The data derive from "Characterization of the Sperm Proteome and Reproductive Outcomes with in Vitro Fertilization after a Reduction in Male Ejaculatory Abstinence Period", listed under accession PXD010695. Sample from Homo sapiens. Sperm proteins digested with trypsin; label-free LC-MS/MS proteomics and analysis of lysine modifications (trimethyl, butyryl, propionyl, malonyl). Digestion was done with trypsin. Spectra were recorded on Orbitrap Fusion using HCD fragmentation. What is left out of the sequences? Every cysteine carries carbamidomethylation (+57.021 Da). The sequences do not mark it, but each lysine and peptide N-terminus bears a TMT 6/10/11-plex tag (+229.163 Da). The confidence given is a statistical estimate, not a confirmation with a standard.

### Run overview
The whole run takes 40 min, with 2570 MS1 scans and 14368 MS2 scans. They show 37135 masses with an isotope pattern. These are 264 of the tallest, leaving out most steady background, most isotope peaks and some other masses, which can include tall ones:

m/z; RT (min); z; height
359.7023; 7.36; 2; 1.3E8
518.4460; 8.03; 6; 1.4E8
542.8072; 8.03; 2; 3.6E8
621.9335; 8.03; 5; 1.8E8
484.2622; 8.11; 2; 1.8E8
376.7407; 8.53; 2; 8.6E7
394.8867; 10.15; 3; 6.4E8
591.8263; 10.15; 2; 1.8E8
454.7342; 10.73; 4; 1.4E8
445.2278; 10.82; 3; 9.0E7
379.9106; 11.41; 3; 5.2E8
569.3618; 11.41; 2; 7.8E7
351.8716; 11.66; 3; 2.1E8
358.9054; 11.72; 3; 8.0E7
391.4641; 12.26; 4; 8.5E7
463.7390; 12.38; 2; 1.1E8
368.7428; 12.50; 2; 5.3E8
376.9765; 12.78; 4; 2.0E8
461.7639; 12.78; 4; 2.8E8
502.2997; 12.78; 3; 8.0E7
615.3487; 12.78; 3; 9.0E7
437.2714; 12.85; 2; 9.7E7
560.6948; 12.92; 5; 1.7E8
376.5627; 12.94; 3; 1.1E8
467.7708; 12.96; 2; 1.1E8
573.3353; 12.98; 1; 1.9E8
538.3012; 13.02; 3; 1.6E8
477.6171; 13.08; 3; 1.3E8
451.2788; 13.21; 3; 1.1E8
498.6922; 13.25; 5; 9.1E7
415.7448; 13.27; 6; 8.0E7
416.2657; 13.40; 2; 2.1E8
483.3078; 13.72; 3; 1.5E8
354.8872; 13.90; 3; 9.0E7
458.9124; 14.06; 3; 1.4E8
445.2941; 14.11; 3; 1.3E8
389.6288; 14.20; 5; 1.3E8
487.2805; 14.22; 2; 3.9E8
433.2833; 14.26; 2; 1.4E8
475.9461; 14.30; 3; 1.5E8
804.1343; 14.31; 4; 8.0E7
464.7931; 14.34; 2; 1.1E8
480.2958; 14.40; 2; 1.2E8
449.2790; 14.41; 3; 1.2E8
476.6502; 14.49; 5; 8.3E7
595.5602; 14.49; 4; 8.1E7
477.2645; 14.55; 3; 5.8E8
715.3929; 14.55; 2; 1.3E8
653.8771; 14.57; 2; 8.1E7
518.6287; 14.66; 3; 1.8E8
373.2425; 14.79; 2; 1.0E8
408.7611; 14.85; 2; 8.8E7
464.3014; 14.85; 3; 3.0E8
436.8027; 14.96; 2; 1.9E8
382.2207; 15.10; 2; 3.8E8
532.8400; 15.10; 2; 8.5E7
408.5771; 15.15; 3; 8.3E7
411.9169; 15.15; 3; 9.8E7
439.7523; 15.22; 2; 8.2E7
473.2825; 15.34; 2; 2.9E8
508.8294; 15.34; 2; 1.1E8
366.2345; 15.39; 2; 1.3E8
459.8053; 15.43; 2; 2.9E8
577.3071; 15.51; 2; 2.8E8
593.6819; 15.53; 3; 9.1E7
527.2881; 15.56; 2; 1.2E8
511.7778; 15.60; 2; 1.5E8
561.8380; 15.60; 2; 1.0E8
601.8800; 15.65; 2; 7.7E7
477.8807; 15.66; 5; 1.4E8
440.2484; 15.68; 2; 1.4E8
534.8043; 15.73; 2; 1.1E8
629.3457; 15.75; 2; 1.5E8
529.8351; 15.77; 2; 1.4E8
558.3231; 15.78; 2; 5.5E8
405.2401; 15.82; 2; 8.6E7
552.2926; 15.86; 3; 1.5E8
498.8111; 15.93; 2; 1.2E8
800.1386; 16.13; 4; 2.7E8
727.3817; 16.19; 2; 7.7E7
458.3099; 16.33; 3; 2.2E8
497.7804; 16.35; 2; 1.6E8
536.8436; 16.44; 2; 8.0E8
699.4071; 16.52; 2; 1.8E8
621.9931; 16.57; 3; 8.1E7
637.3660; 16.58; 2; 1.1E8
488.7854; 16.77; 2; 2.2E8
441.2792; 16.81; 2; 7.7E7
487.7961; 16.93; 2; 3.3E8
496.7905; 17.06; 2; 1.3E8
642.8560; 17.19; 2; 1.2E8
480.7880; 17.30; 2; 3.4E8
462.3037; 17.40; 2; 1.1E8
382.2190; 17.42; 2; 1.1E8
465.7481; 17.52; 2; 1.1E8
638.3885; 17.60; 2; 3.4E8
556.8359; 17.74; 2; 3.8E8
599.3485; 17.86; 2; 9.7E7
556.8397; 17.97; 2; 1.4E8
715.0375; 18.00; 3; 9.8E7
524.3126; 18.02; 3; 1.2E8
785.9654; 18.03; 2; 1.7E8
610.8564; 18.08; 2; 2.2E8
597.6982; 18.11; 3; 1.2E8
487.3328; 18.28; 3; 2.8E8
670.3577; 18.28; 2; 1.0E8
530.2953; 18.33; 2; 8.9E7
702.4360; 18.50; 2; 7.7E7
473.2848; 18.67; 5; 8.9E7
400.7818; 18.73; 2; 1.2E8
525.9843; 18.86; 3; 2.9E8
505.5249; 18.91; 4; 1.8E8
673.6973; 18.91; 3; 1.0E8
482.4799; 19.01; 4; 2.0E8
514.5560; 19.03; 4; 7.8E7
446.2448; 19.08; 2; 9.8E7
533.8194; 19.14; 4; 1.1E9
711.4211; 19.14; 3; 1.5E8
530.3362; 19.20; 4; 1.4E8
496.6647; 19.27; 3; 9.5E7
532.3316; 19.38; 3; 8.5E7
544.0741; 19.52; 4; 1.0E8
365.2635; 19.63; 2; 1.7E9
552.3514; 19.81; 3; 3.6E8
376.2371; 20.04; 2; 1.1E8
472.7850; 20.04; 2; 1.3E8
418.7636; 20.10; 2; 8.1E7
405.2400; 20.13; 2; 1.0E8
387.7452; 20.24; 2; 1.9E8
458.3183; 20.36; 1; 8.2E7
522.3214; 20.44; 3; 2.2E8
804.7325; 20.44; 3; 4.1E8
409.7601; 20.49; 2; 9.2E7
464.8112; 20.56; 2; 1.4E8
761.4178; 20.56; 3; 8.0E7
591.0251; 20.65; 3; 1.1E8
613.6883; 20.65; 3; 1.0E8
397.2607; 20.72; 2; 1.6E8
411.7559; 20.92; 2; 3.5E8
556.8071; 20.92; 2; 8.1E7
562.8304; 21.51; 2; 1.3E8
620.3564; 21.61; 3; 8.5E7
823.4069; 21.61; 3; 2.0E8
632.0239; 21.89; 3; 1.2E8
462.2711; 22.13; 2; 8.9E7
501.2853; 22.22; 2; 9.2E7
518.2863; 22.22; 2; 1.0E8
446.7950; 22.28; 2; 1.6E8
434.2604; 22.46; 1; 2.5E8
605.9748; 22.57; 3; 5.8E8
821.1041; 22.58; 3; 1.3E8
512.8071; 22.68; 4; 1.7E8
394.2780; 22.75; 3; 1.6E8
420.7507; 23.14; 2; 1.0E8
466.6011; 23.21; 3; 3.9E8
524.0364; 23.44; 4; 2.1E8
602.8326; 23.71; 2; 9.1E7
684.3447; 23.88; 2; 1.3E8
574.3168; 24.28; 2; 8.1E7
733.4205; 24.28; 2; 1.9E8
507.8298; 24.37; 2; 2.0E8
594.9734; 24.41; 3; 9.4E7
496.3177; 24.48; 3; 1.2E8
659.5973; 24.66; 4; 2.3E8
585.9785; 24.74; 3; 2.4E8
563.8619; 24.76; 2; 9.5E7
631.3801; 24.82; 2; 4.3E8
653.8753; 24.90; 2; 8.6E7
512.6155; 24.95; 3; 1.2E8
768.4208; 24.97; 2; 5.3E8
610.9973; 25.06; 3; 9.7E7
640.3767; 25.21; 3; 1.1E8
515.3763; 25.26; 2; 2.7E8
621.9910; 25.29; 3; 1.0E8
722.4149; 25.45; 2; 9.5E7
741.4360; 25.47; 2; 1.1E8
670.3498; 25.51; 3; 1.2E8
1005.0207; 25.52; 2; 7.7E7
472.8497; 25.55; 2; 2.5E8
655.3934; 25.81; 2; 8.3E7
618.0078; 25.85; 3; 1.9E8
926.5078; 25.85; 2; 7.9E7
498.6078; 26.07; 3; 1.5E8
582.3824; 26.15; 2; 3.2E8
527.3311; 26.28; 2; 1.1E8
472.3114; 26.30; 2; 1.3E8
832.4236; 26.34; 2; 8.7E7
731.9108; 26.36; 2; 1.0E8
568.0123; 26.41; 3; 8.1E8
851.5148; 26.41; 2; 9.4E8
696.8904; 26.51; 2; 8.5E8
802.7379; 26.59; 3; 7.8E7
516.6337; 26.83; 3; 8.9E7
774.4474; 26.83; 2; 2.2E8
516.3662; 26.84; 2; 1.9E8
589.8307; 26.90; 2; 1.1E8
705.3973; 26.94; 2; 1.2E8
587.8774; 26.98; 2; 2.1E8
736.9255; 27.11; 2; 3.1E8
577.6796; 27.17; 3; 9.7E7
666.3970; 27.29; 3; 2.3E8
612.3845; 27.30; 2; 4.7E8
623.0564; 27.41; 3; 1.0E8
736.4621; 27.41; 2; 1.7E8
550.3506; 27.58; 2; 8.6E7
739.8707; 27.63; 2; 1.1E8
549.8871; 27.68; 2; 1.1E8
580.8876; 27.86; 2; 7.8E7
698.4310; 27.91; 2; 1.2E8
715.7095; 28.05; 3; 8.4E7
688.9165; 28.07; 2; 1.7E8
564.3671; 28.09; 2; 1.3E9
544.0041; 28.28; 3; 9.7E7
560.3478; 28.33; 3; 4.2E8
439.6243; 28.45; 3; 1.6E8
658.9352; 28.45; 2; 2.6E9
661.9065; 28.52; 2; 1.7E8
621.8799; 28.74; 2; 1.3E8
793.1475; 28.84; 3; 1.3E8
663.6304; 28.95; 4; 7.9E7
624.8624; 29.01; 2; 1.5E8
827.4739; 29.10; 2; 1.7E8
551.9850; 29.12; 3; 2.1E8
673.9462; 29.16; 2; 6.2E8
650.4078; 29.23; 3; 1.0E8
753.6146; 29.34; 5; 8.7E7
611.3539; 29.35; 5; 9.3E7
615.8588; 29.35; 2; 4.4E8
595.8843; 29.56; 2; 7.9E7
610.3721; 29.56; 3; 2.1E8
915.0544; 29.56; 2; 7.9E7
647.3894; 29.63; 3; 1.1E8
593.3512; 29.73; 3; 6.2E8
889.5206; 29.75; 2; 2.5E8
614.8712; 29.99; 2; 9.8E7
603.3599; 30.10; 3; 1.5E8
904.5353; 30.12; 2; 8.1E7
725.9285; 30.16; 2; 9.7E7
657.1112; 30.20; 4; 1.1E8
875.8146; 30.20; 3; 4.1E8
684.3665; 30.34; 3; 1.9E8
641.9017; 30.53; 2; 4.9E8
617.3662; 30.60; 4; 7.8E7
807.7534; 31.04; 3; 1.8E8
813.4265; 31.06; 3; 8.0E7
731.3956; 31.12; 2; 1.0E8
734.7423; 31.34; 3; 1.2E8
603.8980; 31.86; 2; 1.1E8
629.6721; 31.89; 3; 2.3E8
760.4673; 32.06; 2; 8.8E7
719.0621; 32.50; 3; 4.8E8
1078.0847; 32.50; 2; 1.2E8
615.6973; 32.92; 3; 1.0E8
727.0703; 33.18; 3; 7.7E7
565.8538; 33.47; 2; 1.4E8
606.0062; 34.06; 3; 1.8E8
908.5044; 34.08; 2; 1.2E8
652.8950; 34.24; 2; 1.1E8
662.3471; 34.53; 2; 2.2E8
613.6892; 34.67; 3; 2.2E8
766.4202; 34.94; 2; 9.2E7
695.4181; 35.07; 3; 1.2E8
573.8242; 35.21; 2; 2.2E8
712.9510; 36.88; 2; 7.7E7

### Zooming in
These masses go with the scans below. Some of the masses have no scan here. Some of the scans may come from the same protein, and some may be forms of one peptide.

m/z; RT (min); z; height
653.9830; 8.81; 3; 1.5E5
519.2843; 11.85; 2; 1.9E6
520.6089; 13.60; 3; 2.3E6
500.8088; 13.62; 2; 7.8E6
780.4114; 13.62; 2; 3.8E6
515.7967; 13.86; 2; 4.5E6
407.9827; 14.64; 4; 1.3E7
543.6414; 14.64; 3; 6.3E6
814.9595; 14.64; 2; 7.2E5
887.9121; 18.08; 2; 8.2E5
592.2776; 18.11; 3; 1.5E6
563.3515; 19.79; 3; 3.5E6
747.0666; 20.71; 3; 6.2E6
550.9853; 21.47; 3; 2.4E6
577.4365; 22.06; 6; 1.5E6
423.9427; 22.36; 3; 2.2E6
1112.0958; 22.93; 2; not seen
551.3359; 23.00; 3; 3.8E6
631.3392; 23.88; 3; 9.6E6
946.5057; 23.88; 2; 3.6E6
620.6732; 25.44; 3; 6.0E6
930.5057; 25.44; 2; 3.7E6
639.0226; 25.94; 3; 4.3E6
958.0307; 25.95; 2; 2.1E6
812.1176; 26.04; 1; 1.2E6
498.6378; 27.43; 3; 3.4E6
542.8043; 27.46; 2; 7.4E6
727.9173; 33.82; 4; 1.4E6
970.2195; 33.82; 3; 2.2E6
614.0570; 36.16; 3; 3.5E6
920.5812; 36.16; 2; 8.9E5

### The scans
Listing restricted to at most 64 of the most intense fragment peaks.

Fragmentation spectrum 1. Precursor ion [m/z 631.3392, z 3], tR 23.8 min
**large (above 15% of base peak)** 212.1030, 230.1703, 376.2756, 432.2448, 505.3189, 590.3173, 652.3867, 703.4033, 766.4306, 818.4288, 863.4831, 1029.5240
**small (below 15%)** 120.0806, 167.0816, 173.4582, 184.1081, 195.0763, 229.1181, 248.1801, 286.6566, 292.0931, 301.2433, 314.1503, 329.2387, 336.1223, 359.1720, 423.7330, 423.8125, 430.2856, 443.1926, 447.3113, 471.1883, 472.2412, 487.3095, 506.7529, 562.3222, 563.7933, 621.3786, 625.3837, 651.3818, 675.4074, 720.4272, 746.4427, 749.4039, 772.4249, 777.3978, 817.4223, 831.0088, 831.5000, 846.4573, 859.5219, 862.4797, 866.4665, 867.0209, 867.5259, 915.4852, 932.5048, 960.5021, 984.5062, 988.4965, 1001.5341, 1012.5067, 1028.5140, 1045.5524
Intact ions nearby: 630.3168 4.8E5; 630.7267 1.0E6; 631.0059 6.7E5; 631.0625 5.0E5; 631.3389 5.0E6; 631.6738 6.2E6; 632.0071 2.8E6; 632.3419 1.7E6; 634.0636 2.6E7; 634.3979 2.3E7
Candidate: VTCIDPNPNFEK (confidence 99%)
What each peak is:
- 376.2756: y1
- 505.3189: y2
- 652.3867: y3
- 766.4306: y4
- 863.4831: y5
- 432.2448: y5++
- 329.2387: b1
- 430.2856: b2
- 590.3173: b3
- 703.4033: b4
- 818.4288: b5
- 915.4852: b6
- 1029.5240: b7
- 487.3095: y2-H2O
- 749.4039: y4-NH3
- 846.4573: y5-NH3
- 423.7330: y5-NH3++
- 960.5021: y6-NH3
- 1012.5067: b7-NH3
- 301.2433: a1
- 562.3222: a3
- 675.4074: a4
- 1001.5341: a7
- 184.1081: internal PN-CO
- 212.1030: internal PN
- 229.1181: internal ID
- 359.1720: internal PNF
- 120.0806: immonium F
- 230.1703: cleaved tag

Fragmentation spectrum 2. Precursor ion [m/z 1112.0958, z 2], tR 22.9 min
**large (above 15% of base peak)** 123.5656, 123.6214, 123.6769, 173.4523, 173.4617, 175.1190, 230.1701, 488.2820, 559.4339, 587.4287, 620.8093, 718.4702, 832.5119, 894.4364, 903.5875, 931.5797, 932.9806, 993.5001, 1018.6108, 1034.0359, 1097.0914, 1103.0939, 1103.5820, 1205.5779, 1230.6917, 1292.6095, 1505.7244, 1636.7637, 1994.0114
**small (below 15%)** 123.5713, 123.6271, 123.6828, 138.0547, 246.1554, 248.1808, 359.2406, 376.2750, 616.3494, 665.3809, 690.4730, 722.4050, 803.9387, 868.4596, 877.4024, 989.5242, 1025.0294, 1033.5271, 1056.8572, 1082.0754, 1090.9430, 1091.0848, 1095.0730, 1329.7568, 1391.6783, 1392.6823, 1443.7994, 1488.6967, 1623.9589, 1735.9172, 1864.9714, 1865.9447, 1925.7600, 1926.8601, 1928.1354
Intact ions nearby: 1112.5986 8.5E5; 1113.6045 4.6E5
Candidate: KMNVSPDVNYEELAR (confidence 99%)
What each peak is:
- 175.1190: y1
- 246.1554: y2
- 359.2406: y3
- 488.2820: y4
- 894.4364: y7
- 993.5001: y8
- 1205.5779: y10
- 1292.6095: y11
- 1391.6783: y12
- 1505.7244: y13
- 1636.7637: y14
- 587.4287: b1
- 718.4702: b2
- 832.5119: b3
- 931.5797: b4
- 1018.6108: b5
- 1230.6917: b7
- 1329.7568: b8
- 665.3809: b8++
- 1443.7994: b9
- 722.4050: b9++
- 803.9387: b10++
- 1735.9172: b11
- 868.4596: b11++
- 932.9806: b12++
- 989.5242: b13++
- 1025.0294: b14++
- 877.4024: y7-NH3
- 1488.6967: y13-NH3
- 559.4339: a1
- 690.4730: a2
- 903.5875: a4
- 1103.0939: precursor-H2O++
- 1103.5820: precursor-NH3++
- 230.1701: cleaved tag
- 1392.6823: y12 iso1

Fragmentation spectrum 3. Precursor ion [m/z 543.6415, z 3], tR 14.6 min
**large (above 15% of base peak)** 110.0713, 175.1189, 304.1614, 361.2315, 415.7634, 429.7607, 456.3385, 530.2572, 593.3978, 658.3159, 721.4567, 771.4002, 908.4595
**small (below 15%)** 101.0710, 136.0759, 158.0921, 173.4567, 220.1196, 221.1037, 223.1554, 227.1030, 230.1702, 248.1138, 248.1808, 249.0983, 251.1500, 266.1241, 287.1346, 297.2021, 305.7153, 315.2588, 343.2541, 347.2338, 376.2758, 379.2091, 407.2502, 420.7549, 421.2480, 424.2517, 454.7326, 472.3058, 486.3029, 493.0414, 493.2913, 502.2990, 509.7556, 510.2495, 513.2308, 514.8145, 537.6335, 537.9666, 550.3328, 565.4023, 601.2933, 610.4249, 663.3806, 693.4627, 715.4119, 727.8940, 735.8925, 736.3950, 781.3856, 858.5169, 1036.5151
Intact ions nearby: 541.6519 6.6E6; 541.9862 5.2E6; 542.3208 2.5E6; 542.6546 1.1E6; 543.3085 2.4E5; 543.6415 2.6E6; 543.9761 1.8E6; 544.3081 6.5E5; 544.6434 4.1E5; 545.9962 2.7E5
Candidate: ILHQHLGAPEER (confidence 99%)
What each peak is:
- 175.1189: y1
- 304.1614: y2
- 530.2572: y4
- 601.2933: y5
- 658.3159: y6
- 771.4002: y7
- 908.4595: y8
- 454.7326: y8++
- 1036.5151: y9
- 343.2541: b1
- 456.3385: b2
- 593.3978: b3
- 297.2021: b3++
- 721.4567: b4
- 361.2315: b4++
- 858.5169: b5
- 429.7607: b5++
- 486.3029: b6++
- 514.8145: b7++
- 550.3328: b8++
- 663.3806: b10++
- 158.0921: y1-NH3
- 287.1346: y2-NH3
- 513.2308: y4-NH3
- 509.7556: y9-H2O++
- 510.2495: y9-NH3++
- 420.7549: b5-H2O++
- 421.2480: b5-NH3++
- 315.2588: a1
- 565.4023: a3
- 693.4627: a4
- 537.6335: precursor-H2O+++
- 537.9666: precursor-NH3+++
- 223.1554: internal LH-CO
- 227.1030: internal PE
- 251.1500: internal LH
- 266.1241: internal HQ
- 379.2091: internal LHQ
- 101.0710: immonium Q
- 110.0713: immonium H
- 230.1702: cleaved tag

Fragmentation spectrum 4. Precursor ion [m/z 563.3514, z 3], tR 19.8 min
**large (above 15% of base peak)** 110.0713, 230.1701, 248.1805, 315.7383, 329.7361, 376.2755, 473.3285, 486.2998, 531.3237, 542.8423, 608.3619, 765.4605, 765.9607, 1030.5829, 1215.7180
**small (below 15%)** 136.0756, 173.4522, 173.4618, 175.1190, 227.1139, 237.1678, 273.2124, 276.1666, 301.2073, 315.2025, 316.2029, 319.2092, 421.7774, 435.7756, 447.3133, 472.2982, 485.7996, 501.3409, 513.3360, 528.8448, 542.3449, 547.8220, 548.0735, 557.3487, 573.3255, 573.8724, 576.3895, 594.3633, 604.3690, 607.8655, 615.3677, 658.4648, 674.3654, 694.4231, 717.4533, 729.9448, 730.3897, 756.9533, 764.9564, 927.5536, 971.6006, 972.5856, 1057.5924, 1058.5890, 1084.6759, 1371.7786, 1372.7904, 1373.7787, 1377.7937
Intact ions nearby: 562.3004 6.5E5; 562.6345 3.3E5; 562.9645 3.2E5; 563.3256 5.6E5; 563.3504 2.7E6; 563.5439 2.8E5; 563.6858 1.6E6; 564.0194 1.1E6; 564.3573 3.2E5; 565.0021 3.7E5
Candidate: AKPSELMPK (confidence 99%)
What each peak is:
- 376.2755: y1
- 473.3285: y2
- 237.1678: y2++
- 604.3690: y3
- 717.4533: y4
- 1030.5829: y7
- 694.4231: y8++
- 301.2073: b1
- 658.4648: b2
- 329.7361: b2++
- 421.7774: b4++
- 971.6006: b5
- 486.2998: b5++
- 1084.6759: b6
- 542.8423: b6++
- 1215.7180: b7
- 608.3619: b7++
- 273.2124: a1
- 557.3487: precursor-H2O+++
- 230.1701: cleaved tag

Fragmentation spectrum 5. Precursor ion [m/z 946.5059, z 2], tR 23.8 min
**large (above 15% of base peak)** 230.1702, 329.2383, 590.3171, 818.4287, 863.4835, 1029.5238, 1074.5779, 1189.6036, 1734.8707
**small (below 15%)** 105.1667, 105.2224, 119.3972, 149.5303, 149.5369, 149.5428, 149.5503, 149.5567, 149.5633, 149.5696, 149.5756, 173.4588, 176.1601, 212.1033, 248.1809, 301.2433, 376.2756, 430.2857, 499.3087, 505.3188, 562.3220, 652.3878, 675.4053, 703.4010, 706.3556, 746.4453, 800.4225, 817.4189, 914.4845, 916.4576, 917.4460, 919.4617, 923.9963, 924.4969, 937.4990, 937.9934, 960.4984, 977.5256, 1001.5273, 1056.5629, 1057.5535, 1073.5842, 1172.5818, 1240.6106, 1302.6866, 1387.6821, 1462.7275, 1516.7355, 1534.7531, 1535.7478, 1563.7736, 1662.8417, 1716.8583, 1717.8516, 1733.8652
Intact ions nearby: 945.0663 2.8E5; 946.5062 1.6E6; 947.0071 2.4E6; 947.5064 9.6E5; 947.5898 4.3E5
The same neutral mass as scan 1, in a different charge state and at about the same time. The peaks in common include scan 1's b3, b4, b5, b7, y1, y2, y3 and y5.
Candidate: VTCIDPNPNFEK (confidence 99%)
What each peak is:
- 376.2756: y1
- 505.3188: y2
- 652.3878: y3
- 863.4835: y5
- 977.5256: y6
- 1074.5779: y7
- 1189.6036: y8
- 1302.6866: y9
- 1462.7275: y10
- 1563.7736: y11
- 329.2383: b1
- 430.2857: b2
- 590.3171: b3
- 703.4010: b4
- 818.4287: b5
- 1029.5238: b7
- 1240.6106: b9
- 1387.6821: b10
- 1516.7355: b11
- 960.4984: y6-NH3
- 1056.5629: y7-H2O
- 1057.5535: y7-NH3
- 1172.5818: y8-NH3
- 800.4225: b5-H2O
- 301.2433: a1
- 562.3220: a3
- 675.4053: a4
- 1001.5273: a7
- 937.4990: precursor-H2O++
- 937.9934: precursor-NH3++
- 212.1033: internal PN
- 230.1702: cleaved tag

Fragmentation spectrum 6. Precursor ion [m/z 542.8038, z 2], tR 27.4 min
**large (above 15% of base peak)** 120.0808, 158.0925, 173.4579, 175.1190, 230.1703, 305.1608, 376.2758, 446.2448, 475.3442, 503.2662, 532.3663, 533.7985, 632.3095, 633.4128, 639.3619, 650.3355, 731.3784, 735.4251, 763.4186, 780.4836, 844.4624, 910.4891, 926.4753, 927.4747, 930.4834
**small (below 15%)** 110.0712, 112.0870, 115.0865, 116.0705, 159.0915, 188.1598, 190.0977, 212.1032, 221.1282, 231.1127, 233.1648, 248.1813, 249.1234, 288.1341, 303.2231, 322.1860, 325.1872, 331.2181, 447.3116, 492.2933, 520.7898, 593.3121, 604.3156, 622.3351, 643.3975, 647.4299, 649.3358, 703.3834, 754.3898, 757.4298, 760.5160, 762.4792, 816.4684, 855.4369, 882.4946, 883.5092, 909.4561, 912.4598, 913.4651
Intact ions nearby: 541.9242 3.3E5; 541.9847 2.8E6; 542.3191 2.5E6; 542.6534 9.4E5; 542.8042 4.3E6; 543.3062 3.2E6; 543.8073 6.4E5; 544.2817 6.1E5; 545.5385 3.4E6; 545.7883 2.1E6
Candidate: TDFGIFR (confidence 99%)
What each peak is:
- 175.1190: y1
- 322.1860: y2
- 492.2933: y4
- 639.3619: y5
- 754.3898: y6
- 331.2181: b1
- 446.2448: b2
- 593.3121: b3
- 650.3355: b4
- 763.4186: b5
- 910.4891: b6
- 158.0925: y1-NH3
- 305.1608: y2-NH3
- 622.3351: y5-NH3
- 303.2231: a1
- 735.4251: a5
- 882.4946: a6
- 533.7985: precursor-H2O++
- 112.0870: immonium R-NH3
- 120.0808: immonium F
- 230.1703: cleaved tag

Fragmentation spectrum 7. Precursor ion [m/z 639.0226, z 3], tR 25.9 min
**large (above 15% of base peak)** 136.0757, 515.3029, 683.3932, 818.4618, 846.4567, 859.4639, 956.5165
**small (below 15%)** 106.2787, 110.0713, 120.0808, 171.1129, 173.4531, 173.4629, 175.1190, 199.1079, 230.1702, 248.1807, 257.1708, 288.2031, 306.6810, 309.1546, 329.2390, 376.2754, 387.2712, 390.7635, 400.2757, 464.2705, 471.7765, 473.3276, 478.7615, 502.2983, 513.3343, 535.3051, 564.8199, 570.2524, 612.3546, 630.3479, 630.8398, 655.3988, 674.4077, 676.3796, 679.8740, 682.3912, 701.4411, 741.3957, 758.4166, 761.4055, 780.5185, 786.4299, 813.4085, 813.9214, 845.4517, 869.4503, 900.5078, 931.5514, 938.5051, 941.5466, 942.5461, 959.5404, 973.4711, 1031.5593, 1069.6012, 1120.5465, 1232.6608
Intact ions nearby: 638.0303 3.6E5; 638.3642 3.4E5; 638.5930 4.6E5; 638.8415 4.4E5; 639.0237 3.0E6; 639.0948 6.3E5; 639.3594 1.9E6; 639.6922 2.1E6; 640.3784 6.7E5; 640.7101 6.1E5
Candidate: VADPAYLPTQQDVLR (confidence 99%)
What each peak is:
- 175.1190: y1
- 288.2031: y2
- 387.2712: y3
- 502.2983: y4
- 758.4166: y6
- 859.4639: y7
- 956.5165: y8
- 478.7615: y8++
- 1069.6012: y9
- 535.3051: y9++
- 1232.6608: y10
- 329.2390: b1
- 400.2757: b2
- 515.3029: b3
- 612.3546: b4
- 683.3932: b5
- 846.4567: b6
- 959.5404: b7
- 741.3957: y6-NH3
- 938.5051: y8-H2O
- 655.3988: a5
- 818.4618: a6
- 931.5514: a7
- 171.1129: internal PT-CO
- 199.1079: internal PT
- 570.2524: internal PTQQD
- 136.0757: immonium Y
- 230.1702: cleaved tag

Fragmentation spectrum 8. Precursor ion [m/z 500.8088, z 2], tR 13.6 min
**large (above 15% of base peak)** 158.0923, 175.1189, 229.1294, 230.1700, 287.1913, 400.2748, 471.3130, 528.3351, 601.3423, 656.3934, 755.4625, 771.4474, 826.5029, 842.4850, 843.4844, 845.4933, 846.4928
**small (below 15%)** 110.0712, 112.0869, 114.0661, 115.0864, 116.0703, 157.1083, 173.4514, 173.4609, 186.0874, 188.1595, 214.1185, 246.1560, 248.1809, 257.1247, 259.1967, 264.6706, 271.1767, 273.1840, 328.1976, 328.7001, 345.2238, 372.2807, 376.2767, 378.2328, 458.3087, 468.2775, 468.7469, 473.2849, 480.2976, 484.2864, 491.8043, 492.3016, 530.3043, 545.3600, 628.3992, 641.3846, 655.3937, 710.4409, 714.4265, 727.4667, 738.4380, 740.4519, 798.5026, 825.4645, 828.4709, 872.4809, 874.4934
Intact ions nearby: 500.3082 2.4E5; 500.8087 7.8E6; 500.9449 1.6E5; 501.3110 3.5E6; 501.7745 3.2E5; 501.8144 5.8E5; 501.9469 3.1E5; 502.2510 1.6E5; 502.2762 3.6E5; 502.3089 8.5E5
Candidate: GIAGQVAR (confidence 99%)
What each peak is:
- 175.1189: y1
- 246.1560: y2
- 345.2238: y3
- 473.2849: y4
- 530.3043: y5
- 601.3423: y6
- 714.4265: y7
- 287.1913: b1
- 400.2748: b2
- 471.3130: b3
- 528.3351: b4
- 656.3934: b5
- 755.4625: b6
- 826.5029: b7
- 157.1083: y1-H2O
- 158.0923: y1-NH3
- 229.1294: y2-NH3
- 328.1976: y3-NH3
- 738.4380: b6-NH3
- 259.1967: a1
- 372.2807: a2
- 628.3992: a5
- 727.4667: a6
- 798.5026: a7
- 491.8043: precursor-H2O++
- 186.0874: internal GQ
- 257.1247: internal AGQ
- 112.0869: immonium R-NH3
- 230.1700: cleaved tag

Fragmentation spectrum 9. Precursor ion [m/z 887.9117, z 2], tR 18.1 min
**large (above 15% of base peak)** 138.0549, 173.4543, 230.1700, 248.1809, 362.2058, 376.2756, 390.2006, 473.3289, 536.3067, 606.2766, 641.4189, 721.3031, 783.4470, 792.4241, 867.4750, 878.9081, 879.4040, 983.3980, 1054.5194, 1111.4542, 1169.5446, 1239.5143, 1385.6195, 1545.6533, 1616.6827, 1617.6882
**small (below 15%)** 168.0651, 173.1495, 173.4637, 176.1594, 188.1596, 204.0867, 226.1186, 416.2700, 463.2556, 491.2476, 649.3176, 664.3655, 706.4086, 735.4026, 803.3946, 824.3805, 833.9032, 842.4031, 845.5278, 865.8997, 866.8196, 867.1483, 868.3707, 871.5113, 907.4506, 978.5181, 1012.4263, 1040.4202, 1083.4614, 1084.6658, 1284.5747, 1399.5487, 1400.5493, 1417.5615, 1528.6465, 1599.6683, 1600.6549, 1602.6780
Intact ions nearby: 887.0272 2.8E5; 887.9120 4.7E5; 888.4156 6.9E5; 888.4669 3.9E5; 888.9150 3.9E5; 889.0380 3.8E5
Candidate: CTDDFN[Deamidated]GAQCK (confidence 99%)
What each peak is:
- 376.2756: y1
- 536.3067: y2
- 664.3655: y3
- 735.4026: y4
- 792.4241: y5
- 907.4506: y6
- 1054.5194: y7
- 1169.5446: y8
- 1284.5747: y9
- 1385.6195: y10
- 390.2006: b1
- 491.2476: b2
- 606.2766: b3
- 721.3031: b4
- 868.3707: b5
- 983.3980: b6
- 1040.4202: b7
- 1111.4542: b8
- 1239.5143: b9
- 1399.5487: b10
- 362.2058: a1
- 463.2556: a2
- 1012.4263: a7
- 1083.4614: a8
- 878.9081: precursor-H2O++
- 879.4040: precursor-NH3++
- 230.1700: cleaved tag
- 1400.5493: b10 iso1

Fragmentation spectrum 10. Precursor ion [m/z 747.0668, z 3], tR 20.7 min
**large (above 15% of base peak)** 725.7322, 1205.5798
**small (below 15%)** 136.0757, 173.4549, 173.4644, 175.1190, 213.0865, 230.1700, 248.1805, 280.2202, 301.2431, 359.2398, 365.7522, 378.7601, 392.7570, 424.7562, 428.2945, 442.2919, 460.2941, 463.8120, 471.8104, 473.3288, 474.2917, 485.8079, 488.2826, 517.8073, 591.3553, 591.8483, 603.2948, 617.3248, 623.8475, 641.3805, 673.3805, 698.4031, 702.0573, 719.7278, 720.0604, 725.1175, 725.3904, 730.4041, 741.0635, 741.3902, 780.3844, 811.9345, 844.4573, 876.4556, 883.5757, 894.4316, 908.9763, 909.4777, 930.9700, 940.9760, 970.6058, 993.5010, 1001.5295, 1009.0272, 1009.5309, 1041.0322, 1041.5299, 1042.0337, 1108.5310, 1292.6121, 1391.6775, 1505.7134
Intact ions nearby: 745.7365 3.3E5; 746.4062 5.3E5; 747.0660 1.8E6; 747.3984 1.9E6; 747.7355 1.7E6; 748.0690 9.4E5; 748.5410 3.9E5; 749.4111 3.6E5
Relative to scan 2, the neutral mass is about 16.00 Da heavier. Recurring here: that scan's y3, y4, y7, y8, y10, y11, y12 and y13. Shifted by that mass, divided by the ion's charge: scan 2's b8++ to 673.3805, b9++ to 730.4041, b10++ to 811.9345, b11++ to 876.4556, b12++ to 940.9760.
Candidate: KM[Oxidation]NVSPDVNYEELAR (confidence 99%)
What each peak is:
- 175.1190: y1
- 359.2398: y3
- 488.2826: y4
- 617.3248: y5
- 780.3844: y6
- 894.4316: y7
- 993.5010: y8
- 1108.5310: y9
- 1205.5798: y10
- 603.2948: y10++
- 1292.6121: y11
- 1391.6775: y12
- 1505.7134: y13
- 424.7562: b3++
- 474.2917: b4++
- 517.8073: b5++
- 623.8475: b7++
- 673.3805: b8++
- 730.4041: b9++
- 811.9345: b10++
- 876.4556: b11++
- 940.9760: b12++
- 883.5757: b4-CH4SO
- 970.6058: b5-CH4SO
- 725.7322: precursor-CH4SO+++
- 741.0635: precursor-H2O+++
- 741.3902: precursor-NH3+++
- 136.0757: immonium Y
- 230.1700: cleaved tag

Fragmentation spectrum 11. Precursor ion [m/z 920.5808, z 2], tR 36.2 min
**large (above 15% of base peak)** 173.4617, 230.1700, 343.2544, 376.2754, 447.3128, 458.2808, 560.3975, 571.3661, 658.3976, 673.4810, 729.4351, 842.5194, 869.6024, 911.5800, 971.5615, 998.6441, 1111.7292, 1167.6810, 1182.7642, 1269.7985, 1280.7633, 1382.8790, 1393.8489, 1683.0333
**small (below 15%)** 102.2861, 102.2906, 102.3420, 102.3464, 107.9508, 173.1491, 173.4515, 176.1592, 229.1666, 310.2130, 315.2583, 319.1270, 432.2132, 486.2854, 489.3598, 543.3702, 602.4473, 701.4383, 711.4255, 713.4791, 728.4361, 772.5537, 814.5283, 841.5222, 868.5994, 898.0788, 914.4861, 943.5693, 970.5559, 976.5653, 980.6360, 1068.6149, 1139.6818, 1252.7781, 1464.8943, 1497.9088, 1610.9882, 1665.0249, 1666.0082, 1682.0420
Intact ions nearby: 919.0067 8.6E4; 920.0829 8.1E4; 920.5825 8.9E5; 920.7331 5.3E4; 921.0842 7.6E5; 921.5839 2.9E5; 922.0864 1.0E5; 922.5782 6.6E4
Candidate: LDLSALEPVLLAK (confidence 99%)
What each peak is:
- 376.2754: y1
- 447.3128: y2
- 560.3975: y3
- 673.4810: y4
- 772.5537: y5
- 869.6024: y6
- 998.6441: y7
- 1111.7292: y8
- 1182.7642: y9
- 1269.7985: y10
- 1382.8790: y11
- 1497.9088: y12
- 343.2544: b1
- 458.2808: b2
- 571.3661: b3
- 658.3976: b4
- 729.4351: b5
- 842.5194: b6
- 971.5615: b7
- 1068.6149: b8
- 1167.6810: b9
- 1280.7633: b10
- 1393.8489: b11
- 1464.8943: b12
- 980.6360: y7-H2O
- 1252.7781: y10-NH3
- 711.4255: b5-H2O
- 315.2583: a1
- 543.3702: a3
- 701.4383: a5
- 814.5283: a6
- 943.5693: a7
- 1139.6818: a9
- 911.5800: precursor-H2O++
- 310.2130: internal PVL
- 230.1700: cleaved tag

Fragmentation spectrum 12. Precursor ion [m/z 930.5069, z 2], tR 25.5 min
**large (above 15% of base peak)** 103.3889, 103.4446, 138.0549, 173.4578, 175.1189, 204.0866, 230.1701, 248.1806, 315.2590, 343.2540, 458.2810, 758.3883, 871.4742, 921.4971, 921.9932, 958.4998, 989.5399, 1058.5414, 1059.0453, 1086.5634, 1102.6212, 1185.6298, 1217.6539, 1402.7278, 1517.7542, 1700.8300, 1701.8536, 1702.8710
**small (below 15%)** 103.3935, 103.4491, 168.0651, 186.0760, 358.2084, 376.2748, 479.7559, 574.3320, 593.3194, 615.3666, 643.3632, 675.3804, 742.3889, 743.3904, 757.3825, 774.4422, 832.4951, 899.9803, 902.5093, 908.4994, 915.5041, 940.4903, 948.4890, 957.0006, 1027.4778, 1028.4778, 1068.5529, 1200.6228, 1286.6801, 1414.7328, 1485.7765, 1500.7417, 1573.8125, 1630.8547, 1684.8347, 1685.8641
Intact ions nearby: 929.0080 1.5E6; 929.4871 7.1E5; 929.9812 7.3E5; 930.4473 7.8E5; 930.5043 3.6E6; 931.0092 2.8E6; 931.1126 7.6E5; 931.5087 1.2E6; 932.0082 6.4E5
Candidate: IDGQDISQVTQASLR (confidence 99%)
What each peak is:
- 175.1189: y1
- 574.3320: y5
- 675.3804: y6
- 774.4422: y7
- 902.5093: y8
- 989.5399: y9
- 1102.6212: y10
- 1217.6539: y11
- 1402.7278: y13
- 1517.7542: y14
- 343.2540: b1
- 458.2810: b2
- 643.3632: b4
- 758.3883: b5
- 871.4742: b6
- 958.4998: b7
- 1086.5634: b8
- 1185.6298: b9
- 1286.6801: b10
- 1414.7328: b11
- 1485.7765: b12
- 358.2084: y3-NH3
- 1200.6228: y11-NH3
- 1500.7417: y14-NH3
- 940.4903: b7-H2O
- 1068.5529: b8-H2O
- 315.2590: a1
- 615.3666: a4
- 921.4971: precursor-H2O++
- 921.9932: precursor-NH3++
- 230.1701: cleaved tag

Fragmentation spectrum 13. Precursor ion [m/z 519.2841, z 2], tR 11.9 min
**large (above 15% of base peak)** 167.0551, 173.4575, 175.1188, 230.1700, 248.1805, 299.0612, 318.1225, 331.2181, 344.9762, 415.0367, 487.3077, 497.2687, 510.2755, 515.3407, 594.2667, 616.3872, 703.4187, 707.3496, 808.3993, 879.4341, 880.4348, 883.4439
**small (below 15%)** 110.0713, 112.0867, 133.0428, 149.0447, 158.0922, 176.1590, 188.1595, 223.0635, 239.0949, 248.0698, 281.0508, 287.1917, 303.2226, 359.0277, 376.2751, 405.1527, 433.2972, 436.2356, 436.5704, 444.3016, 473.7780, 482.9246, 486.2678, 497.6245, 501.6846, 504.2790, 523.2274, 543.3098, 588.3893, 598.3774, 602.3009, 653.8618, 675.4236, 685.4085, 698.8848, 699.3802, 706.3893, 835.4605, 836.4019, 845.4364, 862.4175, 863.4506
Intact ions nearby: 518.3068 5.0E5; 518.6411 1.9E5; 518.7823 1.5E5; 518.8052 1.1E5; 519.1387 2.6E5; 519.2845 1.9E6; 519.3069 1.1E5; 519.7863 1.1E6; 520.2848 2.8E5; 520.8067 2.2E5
Candidate: TLATSCR (confidence 99%)
What each peak is:
- 175.1188: y1
- 523.2274: y4
- 594.2667: y5
- 707.3496: y6
- 331.2181: b1
- 444.3016: b2
- 515.3407: b3
- 616.3872: b4
- 703.4187: b5
- 863.4506: b6
- 158.0922: y1-NH3
- 318.1225: y2-NH3
- 405.1527: y3-NH3
- 598.3774: b4-H2O
- 685.4085: b5-H2O
- 845.4364: b6-H2O
- 303.2226: a1
- 588.3893: a4
- 675.4236: a5
- 835.4605: a6
- 510.2755: precursor-H2O++
- 112.0867: immonium R-NH3
- 133.0428: immonium C(cam)
- 230.1700: cleaved tag

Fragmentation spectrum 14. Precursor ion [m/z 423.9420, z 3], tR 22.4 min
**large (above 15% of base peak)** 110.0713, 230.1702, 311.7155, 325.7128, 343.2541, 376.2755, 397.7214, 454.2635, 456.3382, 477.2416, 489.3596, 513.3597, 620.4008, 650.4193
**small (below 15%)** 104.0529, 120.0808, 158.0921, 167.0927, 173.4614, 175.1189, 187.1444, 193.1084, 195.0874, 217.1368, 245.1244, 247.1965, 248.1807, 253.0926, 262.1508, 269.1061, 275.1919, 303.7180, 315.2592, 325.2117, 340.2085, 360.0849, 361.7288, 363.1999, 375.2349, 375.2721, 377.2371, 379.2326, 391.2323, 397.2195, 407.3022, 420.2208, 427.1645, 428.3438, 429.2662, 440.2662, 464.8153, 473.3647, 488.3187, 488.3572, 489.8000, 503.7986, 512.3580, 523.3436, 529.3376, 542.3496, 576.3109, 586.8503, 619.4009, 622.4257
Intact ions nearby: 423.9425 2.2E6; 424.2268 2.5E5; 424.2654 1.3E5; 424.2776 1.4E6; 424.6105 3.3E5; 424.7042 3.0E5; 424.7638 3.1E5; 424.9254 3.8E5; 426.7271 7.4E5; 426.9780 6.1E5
Candidate: IIGHMLK (confidence 99%)
What each peak is:
- 376.2755: y1
- 489.3596: y2
- 620.4008: y3
- 379.2326: y4++
- 343.2541: b1
- 456.3382: b2
- 513.3597: b3
- 650.4193: b4
- 325.7128: b4++
- 391.2323: b5++
- 315.2592: a1
- 428.3438: a2
- 622.4257: a4
- 167.0927: internal GH-CO
- 195.0874: internal GH
- 269.1061: internal HM
- 104.0529: immonium M
- 110.0713: immonium H
- 230.1702: cleaved tag

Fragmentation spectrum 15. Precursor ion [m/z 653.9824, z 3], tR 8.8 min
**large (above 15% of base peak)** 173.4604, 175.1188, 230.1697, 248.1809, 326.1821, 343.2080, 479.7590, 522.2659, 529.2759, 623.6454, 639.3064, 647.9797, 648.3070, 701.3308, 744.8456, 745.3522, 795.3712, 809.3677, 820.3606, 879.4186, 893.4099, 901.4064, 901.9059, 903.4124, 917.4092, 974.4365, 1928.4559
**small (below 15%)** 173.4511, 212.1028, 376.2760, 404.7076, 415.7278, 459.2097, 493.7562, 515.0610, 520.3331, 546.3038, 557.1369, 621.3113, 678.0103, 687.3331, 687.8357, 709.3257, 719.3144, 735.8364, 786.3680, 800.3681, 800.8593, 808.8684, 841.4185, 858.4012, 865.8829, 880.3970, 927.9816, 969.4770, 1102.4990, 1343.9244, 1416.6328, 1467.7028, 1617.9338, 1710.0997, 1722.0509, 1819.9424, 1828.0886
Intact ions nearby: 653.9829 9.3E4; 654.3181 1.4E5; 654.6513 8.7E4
Candidate: CRPNTQGPTCSEPAR (confidence 99%)
What each peak is:
- 175.1188: y1
- 343.2080: y3
- 719.3144: y6
- 820.3606: y7
- 917.4092: y8
- 459.2097: y8++
- 974.4365: y9
- 1102.4990: y10
- 546.3038: b2
- 493.7562: b6++
- 522.2659: b7++
- 621.3113: b9++
- 701.3308: b10++
- 744.8456: b11++
- 809.3677: b12++
- 893.4099: b14++
- 326.1821: y3-NH3
- 529.2759: b2-NH3
- 841.4185: b5-NH3
- 969.4770: b6-NH3
- 735.8364: b11-H2O++
- 800.3681: b12-H2O++
- 800.8593: b12-NH3++
- 647.9797: precursor-H2O+++
- 648.3070: precursor-NH3+++
- 212.1028: internal PN
- 230.1697: cleaved tag
- 745.3522: b11++ iso1

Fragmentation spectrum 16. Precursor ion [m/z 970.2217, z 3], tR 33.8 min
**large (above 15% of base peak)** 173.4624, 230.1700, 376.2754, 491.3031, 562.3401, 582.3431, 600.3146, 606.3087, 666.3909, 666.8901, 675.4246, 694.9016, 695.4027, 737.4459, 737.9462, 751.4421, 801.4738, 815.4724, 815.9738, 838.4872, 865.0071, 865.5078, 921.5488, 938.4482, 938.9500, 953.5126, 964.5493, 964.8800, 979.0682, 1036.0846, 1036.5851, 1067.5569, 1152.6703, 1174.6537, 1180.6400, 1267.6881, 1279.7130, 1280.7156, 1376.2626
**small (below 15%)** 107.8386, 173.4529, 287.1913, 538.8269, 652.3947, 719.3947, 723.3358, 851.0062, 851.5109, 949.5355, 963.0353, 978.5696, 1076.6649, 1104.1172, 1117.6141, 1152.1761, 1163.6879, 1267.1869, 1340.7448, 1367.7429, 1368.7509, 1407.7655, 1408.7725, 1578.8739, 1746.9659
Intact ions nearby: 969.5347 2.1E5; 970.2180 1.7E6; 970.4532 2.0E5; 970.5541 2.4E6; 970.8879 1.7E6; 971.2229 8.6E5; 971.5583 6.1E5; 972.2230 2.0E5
Candidate: GFGDLKSPAGLQVLNDYLADK (confidence 99%)
What each peak is:
- 376.2754: y1
- 491.3031: y2
- 562.3401: y3
- 675.4246: y4
- 838.4872: y5
- 953.5126: y6
- 1067.5569: y7
- 1180.6400: y8
- 1279.7130: y9
- 1407.7655: y10
- 1152.1761: y17++
- 287.1913: b1
- 606.3087: b4
- 719.3947: b5
- 538.8269: b6++
- 1163.6879: b7
- 582.3431: b7++
- 666.3909: b9++
- 694.9016: b10++
- 751.4421: b11++
- 815.4724: b12++
- 865.0071: b13++
- 921.5488: b14++
- 978.5696: b15++
- 1036.0846: b16++
- 1117.6141: b17++
- 1267.1869: b20++
- 964.5493: precursor-NH3+++
- 230.1700: cleaved tag
- 666.8901: b9++ iso1
- 695.4027: b10++ iso1
- 815.9738: b12++ iso1
- 865.5078: b13++ iso1
- 964.8800: precursor-NH3+++ iso1
- 979.0682: b15++ iso1
- 1036.5851: b16++ iso1
- 1152.6703: y17++ iso1
- 1267.6881: b20++ iso1
- 1280.7156: y9 iso1
- 1408.7725: y10 iso1

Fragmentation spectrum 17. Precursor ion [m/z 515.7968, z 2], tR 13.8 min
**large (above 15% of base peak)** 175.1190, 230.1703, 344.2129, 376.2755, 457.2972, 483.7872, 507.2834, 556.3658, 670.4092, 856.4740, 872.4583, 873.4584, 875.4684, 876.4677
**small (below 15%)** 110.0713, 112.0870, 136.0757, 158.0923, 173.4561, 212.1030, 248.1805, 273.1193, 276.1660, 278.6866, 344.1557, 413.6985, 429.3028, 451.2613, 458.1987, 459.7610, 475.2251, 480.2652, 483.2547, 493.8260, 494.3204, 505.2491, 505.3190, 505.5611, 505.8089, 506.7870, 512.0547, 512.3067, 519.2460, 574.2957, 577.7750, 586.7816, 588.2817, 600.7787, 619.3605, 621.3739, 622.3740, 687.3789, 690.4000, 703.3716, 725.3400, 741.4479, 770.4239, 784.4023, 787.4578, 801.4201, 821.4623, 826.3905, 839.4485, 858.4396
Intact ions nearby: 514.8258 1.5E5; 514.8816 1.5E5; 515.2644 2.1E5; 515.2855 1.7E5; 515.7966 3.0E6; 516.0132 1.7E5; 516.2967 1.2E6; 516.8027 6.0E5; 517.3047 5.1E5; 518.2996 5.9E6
Candidate: NLVNADR (confidence 99%)
What each peak is:
- 175.1190: y1
- 475.2251: y4
- 574.2957: y5
- 687.3789: y6
- 344.2129: b1
- 457.2972: b2
- 556.3658: b3
- 670.4092: b4
- 741.4479: b5
- 856.4740: b6
- 158.0923: y1-NH3
- 273.1193: y2-NH3
- 344.1557: y3-NH3
- 458.1987: y4-NH3
- 839.4485: b6-NH3
- 429.3028: a2
- 506.7870: precursor-H2O++
- 507.2834: precursor-NH3++
- 112.0870: immonium R-NH3
- 230.1703: cleaved tag

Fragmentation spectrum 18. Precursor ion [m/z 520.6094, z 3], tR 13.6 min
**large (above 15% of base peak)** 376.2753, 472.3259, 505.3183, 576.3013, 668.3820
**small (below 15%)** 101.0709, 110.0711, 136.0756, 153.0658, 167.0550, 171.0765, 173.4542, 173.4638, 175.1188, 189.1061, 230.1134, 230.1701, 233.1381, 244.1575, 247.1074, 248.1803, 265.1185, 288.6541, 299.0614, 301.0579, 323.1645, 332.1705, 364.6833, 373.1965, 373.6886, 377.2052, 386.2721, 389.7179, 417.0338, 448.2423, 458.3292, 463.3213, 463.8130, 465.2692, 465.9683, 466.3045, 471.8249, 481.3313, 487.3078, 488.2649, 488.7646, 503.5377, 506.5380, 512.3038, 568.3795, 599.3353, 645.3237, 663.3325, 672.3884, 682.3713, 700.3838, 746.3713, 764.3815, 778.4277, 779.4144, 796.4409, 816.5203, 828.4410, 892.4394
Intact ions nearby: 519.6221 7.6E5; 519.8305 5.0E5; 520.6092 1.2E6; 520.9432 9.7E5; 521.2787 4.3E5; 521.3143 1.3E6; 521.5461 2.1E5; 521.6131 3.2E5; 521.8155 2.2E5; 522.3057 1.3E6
Candidate: SMQRCYEK (confidence 95%)
What each peak is:
- 376.2753: y1
- 505.3183: y2
- 668.3820: y3
- 448.2423: b2
- 576.3013: b3
- 892.4394: b5
- 487.3078: y2-H2O
- 244.1575: y2-H2O++
- 101.0709: immonium Q
- 136.0756: immonium Y
- 230.1701: cleaved tag

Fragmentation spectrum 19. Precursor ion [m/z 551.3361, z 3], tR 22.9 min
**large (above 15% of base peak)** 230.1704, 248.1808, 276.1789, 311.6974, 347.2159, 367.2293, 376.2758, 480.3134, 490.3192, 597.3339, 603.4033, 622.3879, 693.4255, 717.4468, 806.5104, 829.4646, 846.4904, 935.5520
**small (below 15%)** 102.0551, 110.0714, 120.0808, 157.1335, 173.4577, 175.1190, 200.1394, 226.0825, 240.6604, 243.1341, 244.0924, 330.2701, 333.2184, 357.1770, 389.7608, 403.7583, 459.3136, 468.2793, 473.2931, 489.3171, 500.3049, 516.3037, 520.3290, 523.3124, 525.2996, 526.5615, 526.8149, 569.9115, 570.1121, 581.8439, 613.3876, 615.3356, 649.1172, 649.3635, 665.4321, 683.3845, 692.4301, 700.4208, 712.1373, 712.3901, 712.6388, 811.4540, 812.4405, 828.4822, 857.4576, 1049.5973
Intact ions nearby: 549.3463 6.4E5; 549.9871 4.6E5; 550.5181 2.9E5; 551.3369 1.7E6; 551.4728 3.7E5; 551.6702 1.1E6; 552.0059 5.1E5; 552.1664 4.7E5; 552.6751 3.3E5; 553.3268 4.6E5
Candidate: HLAAALENLNK (confidence 99%)
What each peak is:
- 376.2758: y1
- 490.3192: y2
- 603.4033: y3
- 717.4468: y4
- 846.4904: y5
- 367.2293: b1
- 480.3134: b2
- 240.6604: b2++
- 276.1789: b3++
- 622.3879: b4
- 311.6974: b4++
- 693.4255: b5
- 347.2159: b5++
- 806.5104: b6
- 403.7583: b6++
- 935.5520: b7
- 468.2793: b7++
- 1049.5973: b8
- 525.2996: b8++
- 581.8439: b9++
- 473.2931: y2-NH3
- 700.4208: y4-NH3
- 828.4822: y5-H2O
- 829.4646: y5-NH3
- 665.4321: a5
- 226.0825: internal EN-H2O
- 243.1341: internal LE
- 244.0924: internal EN
- 357.1770: internal LEN
- 102.0551: immonium E
- 110.0714: immonium H
- 230.1704: cleaved tag

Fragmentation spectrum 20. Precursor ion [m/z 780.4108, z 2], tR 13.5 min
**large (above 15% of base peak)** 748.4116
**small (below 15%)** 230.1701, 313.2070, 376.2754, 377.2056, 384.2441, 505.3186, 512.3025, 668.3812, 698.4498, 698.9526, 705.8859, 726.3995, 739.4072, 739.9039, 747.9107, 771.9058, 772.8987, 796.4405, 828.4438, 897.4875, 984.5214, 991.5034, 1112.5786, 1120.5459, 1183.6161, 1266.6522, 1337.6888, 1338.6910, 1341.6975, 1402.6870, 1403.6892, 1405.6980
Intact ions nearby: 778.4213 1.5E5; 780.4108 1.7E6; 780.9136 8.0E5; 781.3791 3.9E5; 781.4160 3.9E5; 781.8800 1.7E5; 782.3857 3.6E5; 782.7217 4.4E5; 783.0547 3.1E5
The same neutral mass as scan 18, in a different charge state and at about the same time. The peaks in common include scan 18's y1, y2 and y3.
Candidate: SMQRCYEK (confidence 90%)
What each peak is:
- 376.2754: y1
- 505.3186: y2
- 668.3812: y3
- 984.5214: y5
- 1112.5786: y6
- 230.1701: cleaved tag

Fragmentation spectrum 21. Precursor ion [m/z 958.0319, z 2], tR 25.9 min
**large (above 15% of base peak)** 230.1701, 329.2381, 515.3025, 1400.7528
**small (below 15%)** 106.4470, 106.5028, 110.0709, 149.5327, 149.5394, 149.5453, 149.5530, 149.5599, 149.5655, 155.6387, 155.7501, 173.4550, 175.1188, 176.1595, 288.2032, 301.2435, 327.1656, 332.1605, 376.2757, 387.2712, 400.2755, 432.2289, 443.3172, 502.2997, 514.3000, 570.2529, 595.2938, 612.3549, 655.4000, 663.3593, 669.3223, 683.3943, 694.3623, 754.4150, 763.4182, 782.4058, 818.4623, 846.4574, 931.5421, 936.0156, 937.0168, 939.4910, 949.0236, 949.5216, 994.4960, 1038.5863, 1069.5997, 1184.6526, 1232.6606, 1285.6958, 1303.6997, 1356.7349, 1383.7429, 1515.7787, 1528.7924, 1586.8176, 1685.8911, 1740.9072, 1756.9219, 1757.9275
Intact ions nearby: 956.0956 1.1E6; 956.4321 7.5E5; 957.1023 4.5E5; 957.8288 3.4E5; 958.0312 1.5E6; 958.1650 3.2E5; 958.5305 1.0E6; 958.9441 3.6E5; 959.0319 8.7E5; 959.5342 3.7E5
The same neutral mass as scan 7, at another charge and at about the same time. The peaks in common include that scan's b5, b6, y1, y2, y3, y4, y9 and y10.
Candidate: VADPAYLPTQQDVLR (confidence 99%)
What each peak is:
- 175.1188: y1
- 288.2032: y2
- 387.2712: y3
- 502.2997: y4
- 1069.5997: y9
- 1232.6606: y10
- 1303.6997: y11
- 1400.7528: y12
- 1515.7787: y13
- 1586.8176: y14
- 329.2381: b1
- 400.2755: b2
- 515.3025: b3
- 612.3549: b4
- 683.3943: b5
- 846.4574: b6
- 1285.6958: b10
- 1528.7924: b12
- 939.4910: y8-NH3
- 1038.5863: b8-H2O
- 301.2435: a1
- 655.4000: a5
- 818.4623: a6
- 949.0236: precursor-H2O++
- 949.5216: precursor-NH3++
- 327.1656: internal PTQ
- 332.1605: internal PAY
- 570.2529: internal PTQQD
- 669.3223: internal PTQQDV
- 230.1701: cleaved tag

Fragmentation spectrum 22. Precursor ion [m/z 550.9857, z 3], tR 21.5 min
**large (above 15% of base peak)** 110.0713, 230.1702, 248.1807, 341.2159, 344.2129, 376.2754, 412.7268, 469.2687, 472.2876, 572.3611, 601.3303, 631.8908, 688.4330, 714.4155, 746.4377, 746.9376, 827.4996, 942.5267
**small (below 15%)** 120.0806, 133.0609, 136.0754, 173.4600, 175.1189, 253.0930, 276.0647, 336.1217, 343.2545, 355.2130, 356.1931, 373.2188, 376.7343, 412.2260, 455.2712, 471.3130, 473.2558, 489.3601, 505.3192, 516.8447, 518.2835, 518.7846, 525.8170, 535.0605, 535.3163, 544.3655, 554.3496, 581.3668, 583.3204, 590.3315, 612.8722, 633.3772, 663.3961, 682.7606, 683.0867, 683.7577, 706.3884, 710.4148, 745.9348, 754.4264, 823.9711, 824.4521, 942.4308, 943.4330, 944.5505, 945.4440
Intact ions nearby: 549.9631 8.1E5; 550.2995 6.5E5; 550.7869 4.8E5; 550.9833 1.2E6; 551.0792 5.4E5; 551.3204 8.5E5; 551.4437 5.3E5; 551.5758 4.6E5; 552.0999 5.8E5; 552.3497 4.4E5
Candidate: LQTHDIIEVPTR (confidence 99%)
What each peak is:
- 175.1189: y1
- 373.2188: y3
- 472.2876: y4
- 601.3303: y5
- 714.4155: y6
- 827.4996: y7
- 942.5267: y8
- 343.2545: b1
- 471.3130: b2
- 572.3611: b3
- 355.2130: b4++
- 824.4521: b5
- 412.7268: b5++
- 469.2687: b6++
- 590.3315: b8++
- 356.1931: y3-NH3
- 583.3204: y5-H2O
- 554.3496: b3-H2O
- 544.3655: a3
- 253.0930: internal HD
- 110.0713: immonium H
- 230.1702: cleaved tag

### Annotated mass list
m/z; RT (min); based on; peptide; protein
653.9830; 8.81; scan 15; CRPNTQGPTCSEPAR; LAMA5
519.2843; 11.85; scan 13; TLATSCR; INPPL1
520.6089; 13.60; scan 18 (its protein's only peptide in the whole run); SMQRCYEK; UACA (rests on one peptide)
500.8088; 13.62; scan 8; GIAGQVAR; PDE10A
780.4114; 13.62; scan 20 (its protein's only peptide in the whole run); SMQRCYEK; UACA (rests on one peptide)
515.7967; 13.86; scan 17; NLVNADR; PDE10A
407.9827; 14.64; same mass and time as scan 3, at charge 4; ILHQHLGAPEER; MYOF
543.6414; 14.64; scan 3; ILHQHLGAPEER; MYOF
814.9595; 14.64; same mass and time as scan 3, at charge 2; ILHQHLGAPEER; MYOF
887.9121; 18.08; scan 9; CTDDFN[Deamidated]GAQCK; PSMC3
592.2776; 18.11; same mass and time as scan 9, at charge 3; CTDDFN[Deamidated]GAQCK; PSMC3
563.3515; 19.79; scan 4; AKPSELMPK; WASHC5
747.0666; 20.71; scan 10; KM[Oxidation]NVSPDVNYEELAR; PSMC3
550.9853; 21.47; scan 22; LQTHDIIEVPTR; WASHC5
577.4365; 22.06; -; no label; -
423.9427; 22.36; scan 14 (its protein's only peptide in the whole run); IIGHMLK; PLA2G7 (rests on one peptide)
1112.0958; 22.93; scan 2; KMNVSPDVNYEELAR; PSMC3
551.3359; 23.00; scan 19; HLAAALENLNK; WASHC5
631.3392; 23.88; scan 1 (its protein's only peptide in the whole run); VTCIDPNPNFEK; TMT1A (rests on one peptide)
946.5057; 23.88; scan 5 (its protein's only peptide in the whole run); VTCIDPNPNFEK; TMT1A (rests on one peptide)
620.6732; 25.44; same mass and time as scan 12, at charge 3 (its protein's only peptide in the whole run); IDGQDISQVTQASLR; ABCB6 (rests on one peptide)
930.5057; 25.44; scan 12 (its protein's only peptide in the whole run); IDGQDISQVTQASLR; ABCB6 (rests on one peptide)
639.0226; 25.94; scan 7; VADPAYLPTQQDVLR; GNAQ
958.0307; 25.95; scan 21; VADPAYLPTQQDVLR; GNAQ
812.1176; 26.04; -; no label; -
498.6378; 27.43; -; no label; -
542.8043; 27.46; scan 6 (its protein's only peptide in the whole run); TDFGIFR; MCCC2 (rests on one peptide)
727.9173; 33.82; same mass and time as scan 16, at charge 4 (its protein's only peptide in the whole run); GFGDLKSPAGLQVLNDYLADK; EEF1B2 (rests on one peptide)
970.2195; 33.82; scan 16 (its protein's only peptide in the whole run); GFGDLKSPAGLQVLNDYLADK; EEF1B2 (rests on one peptide)
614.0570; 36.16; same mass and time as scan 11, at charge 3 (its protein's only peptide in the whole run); LDLSALEPVLLAK; DNAH6 (rests on one peptide)
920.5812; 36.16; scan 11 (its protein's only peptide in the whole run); LDLSALEPVLLAK; DNAH6 (rests on one peptide)

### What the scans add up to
- Scans 2, 9 and 10: 2 peptides of 26S proteasome regulatory subunit 6A (PSMC3, P17980). These scans cover residues 372-397 of its 439 residues.
- Scans 4, 19 and 22: 3 peptides of WASH complex subunit 5 (WASHC5, Q12768). These scans cover residues 644-655, 732-740 and 975-985 of its 1159 residues.
- Scans 8 and 17: 2 peptides of cAMP and cAMP-inhibited cGMP 3',5'-cyclic phosphodiesterase 10A (PDE10A, Q9Y233). These scans cover residues 556-562 and 605-612 of its 1055 residues.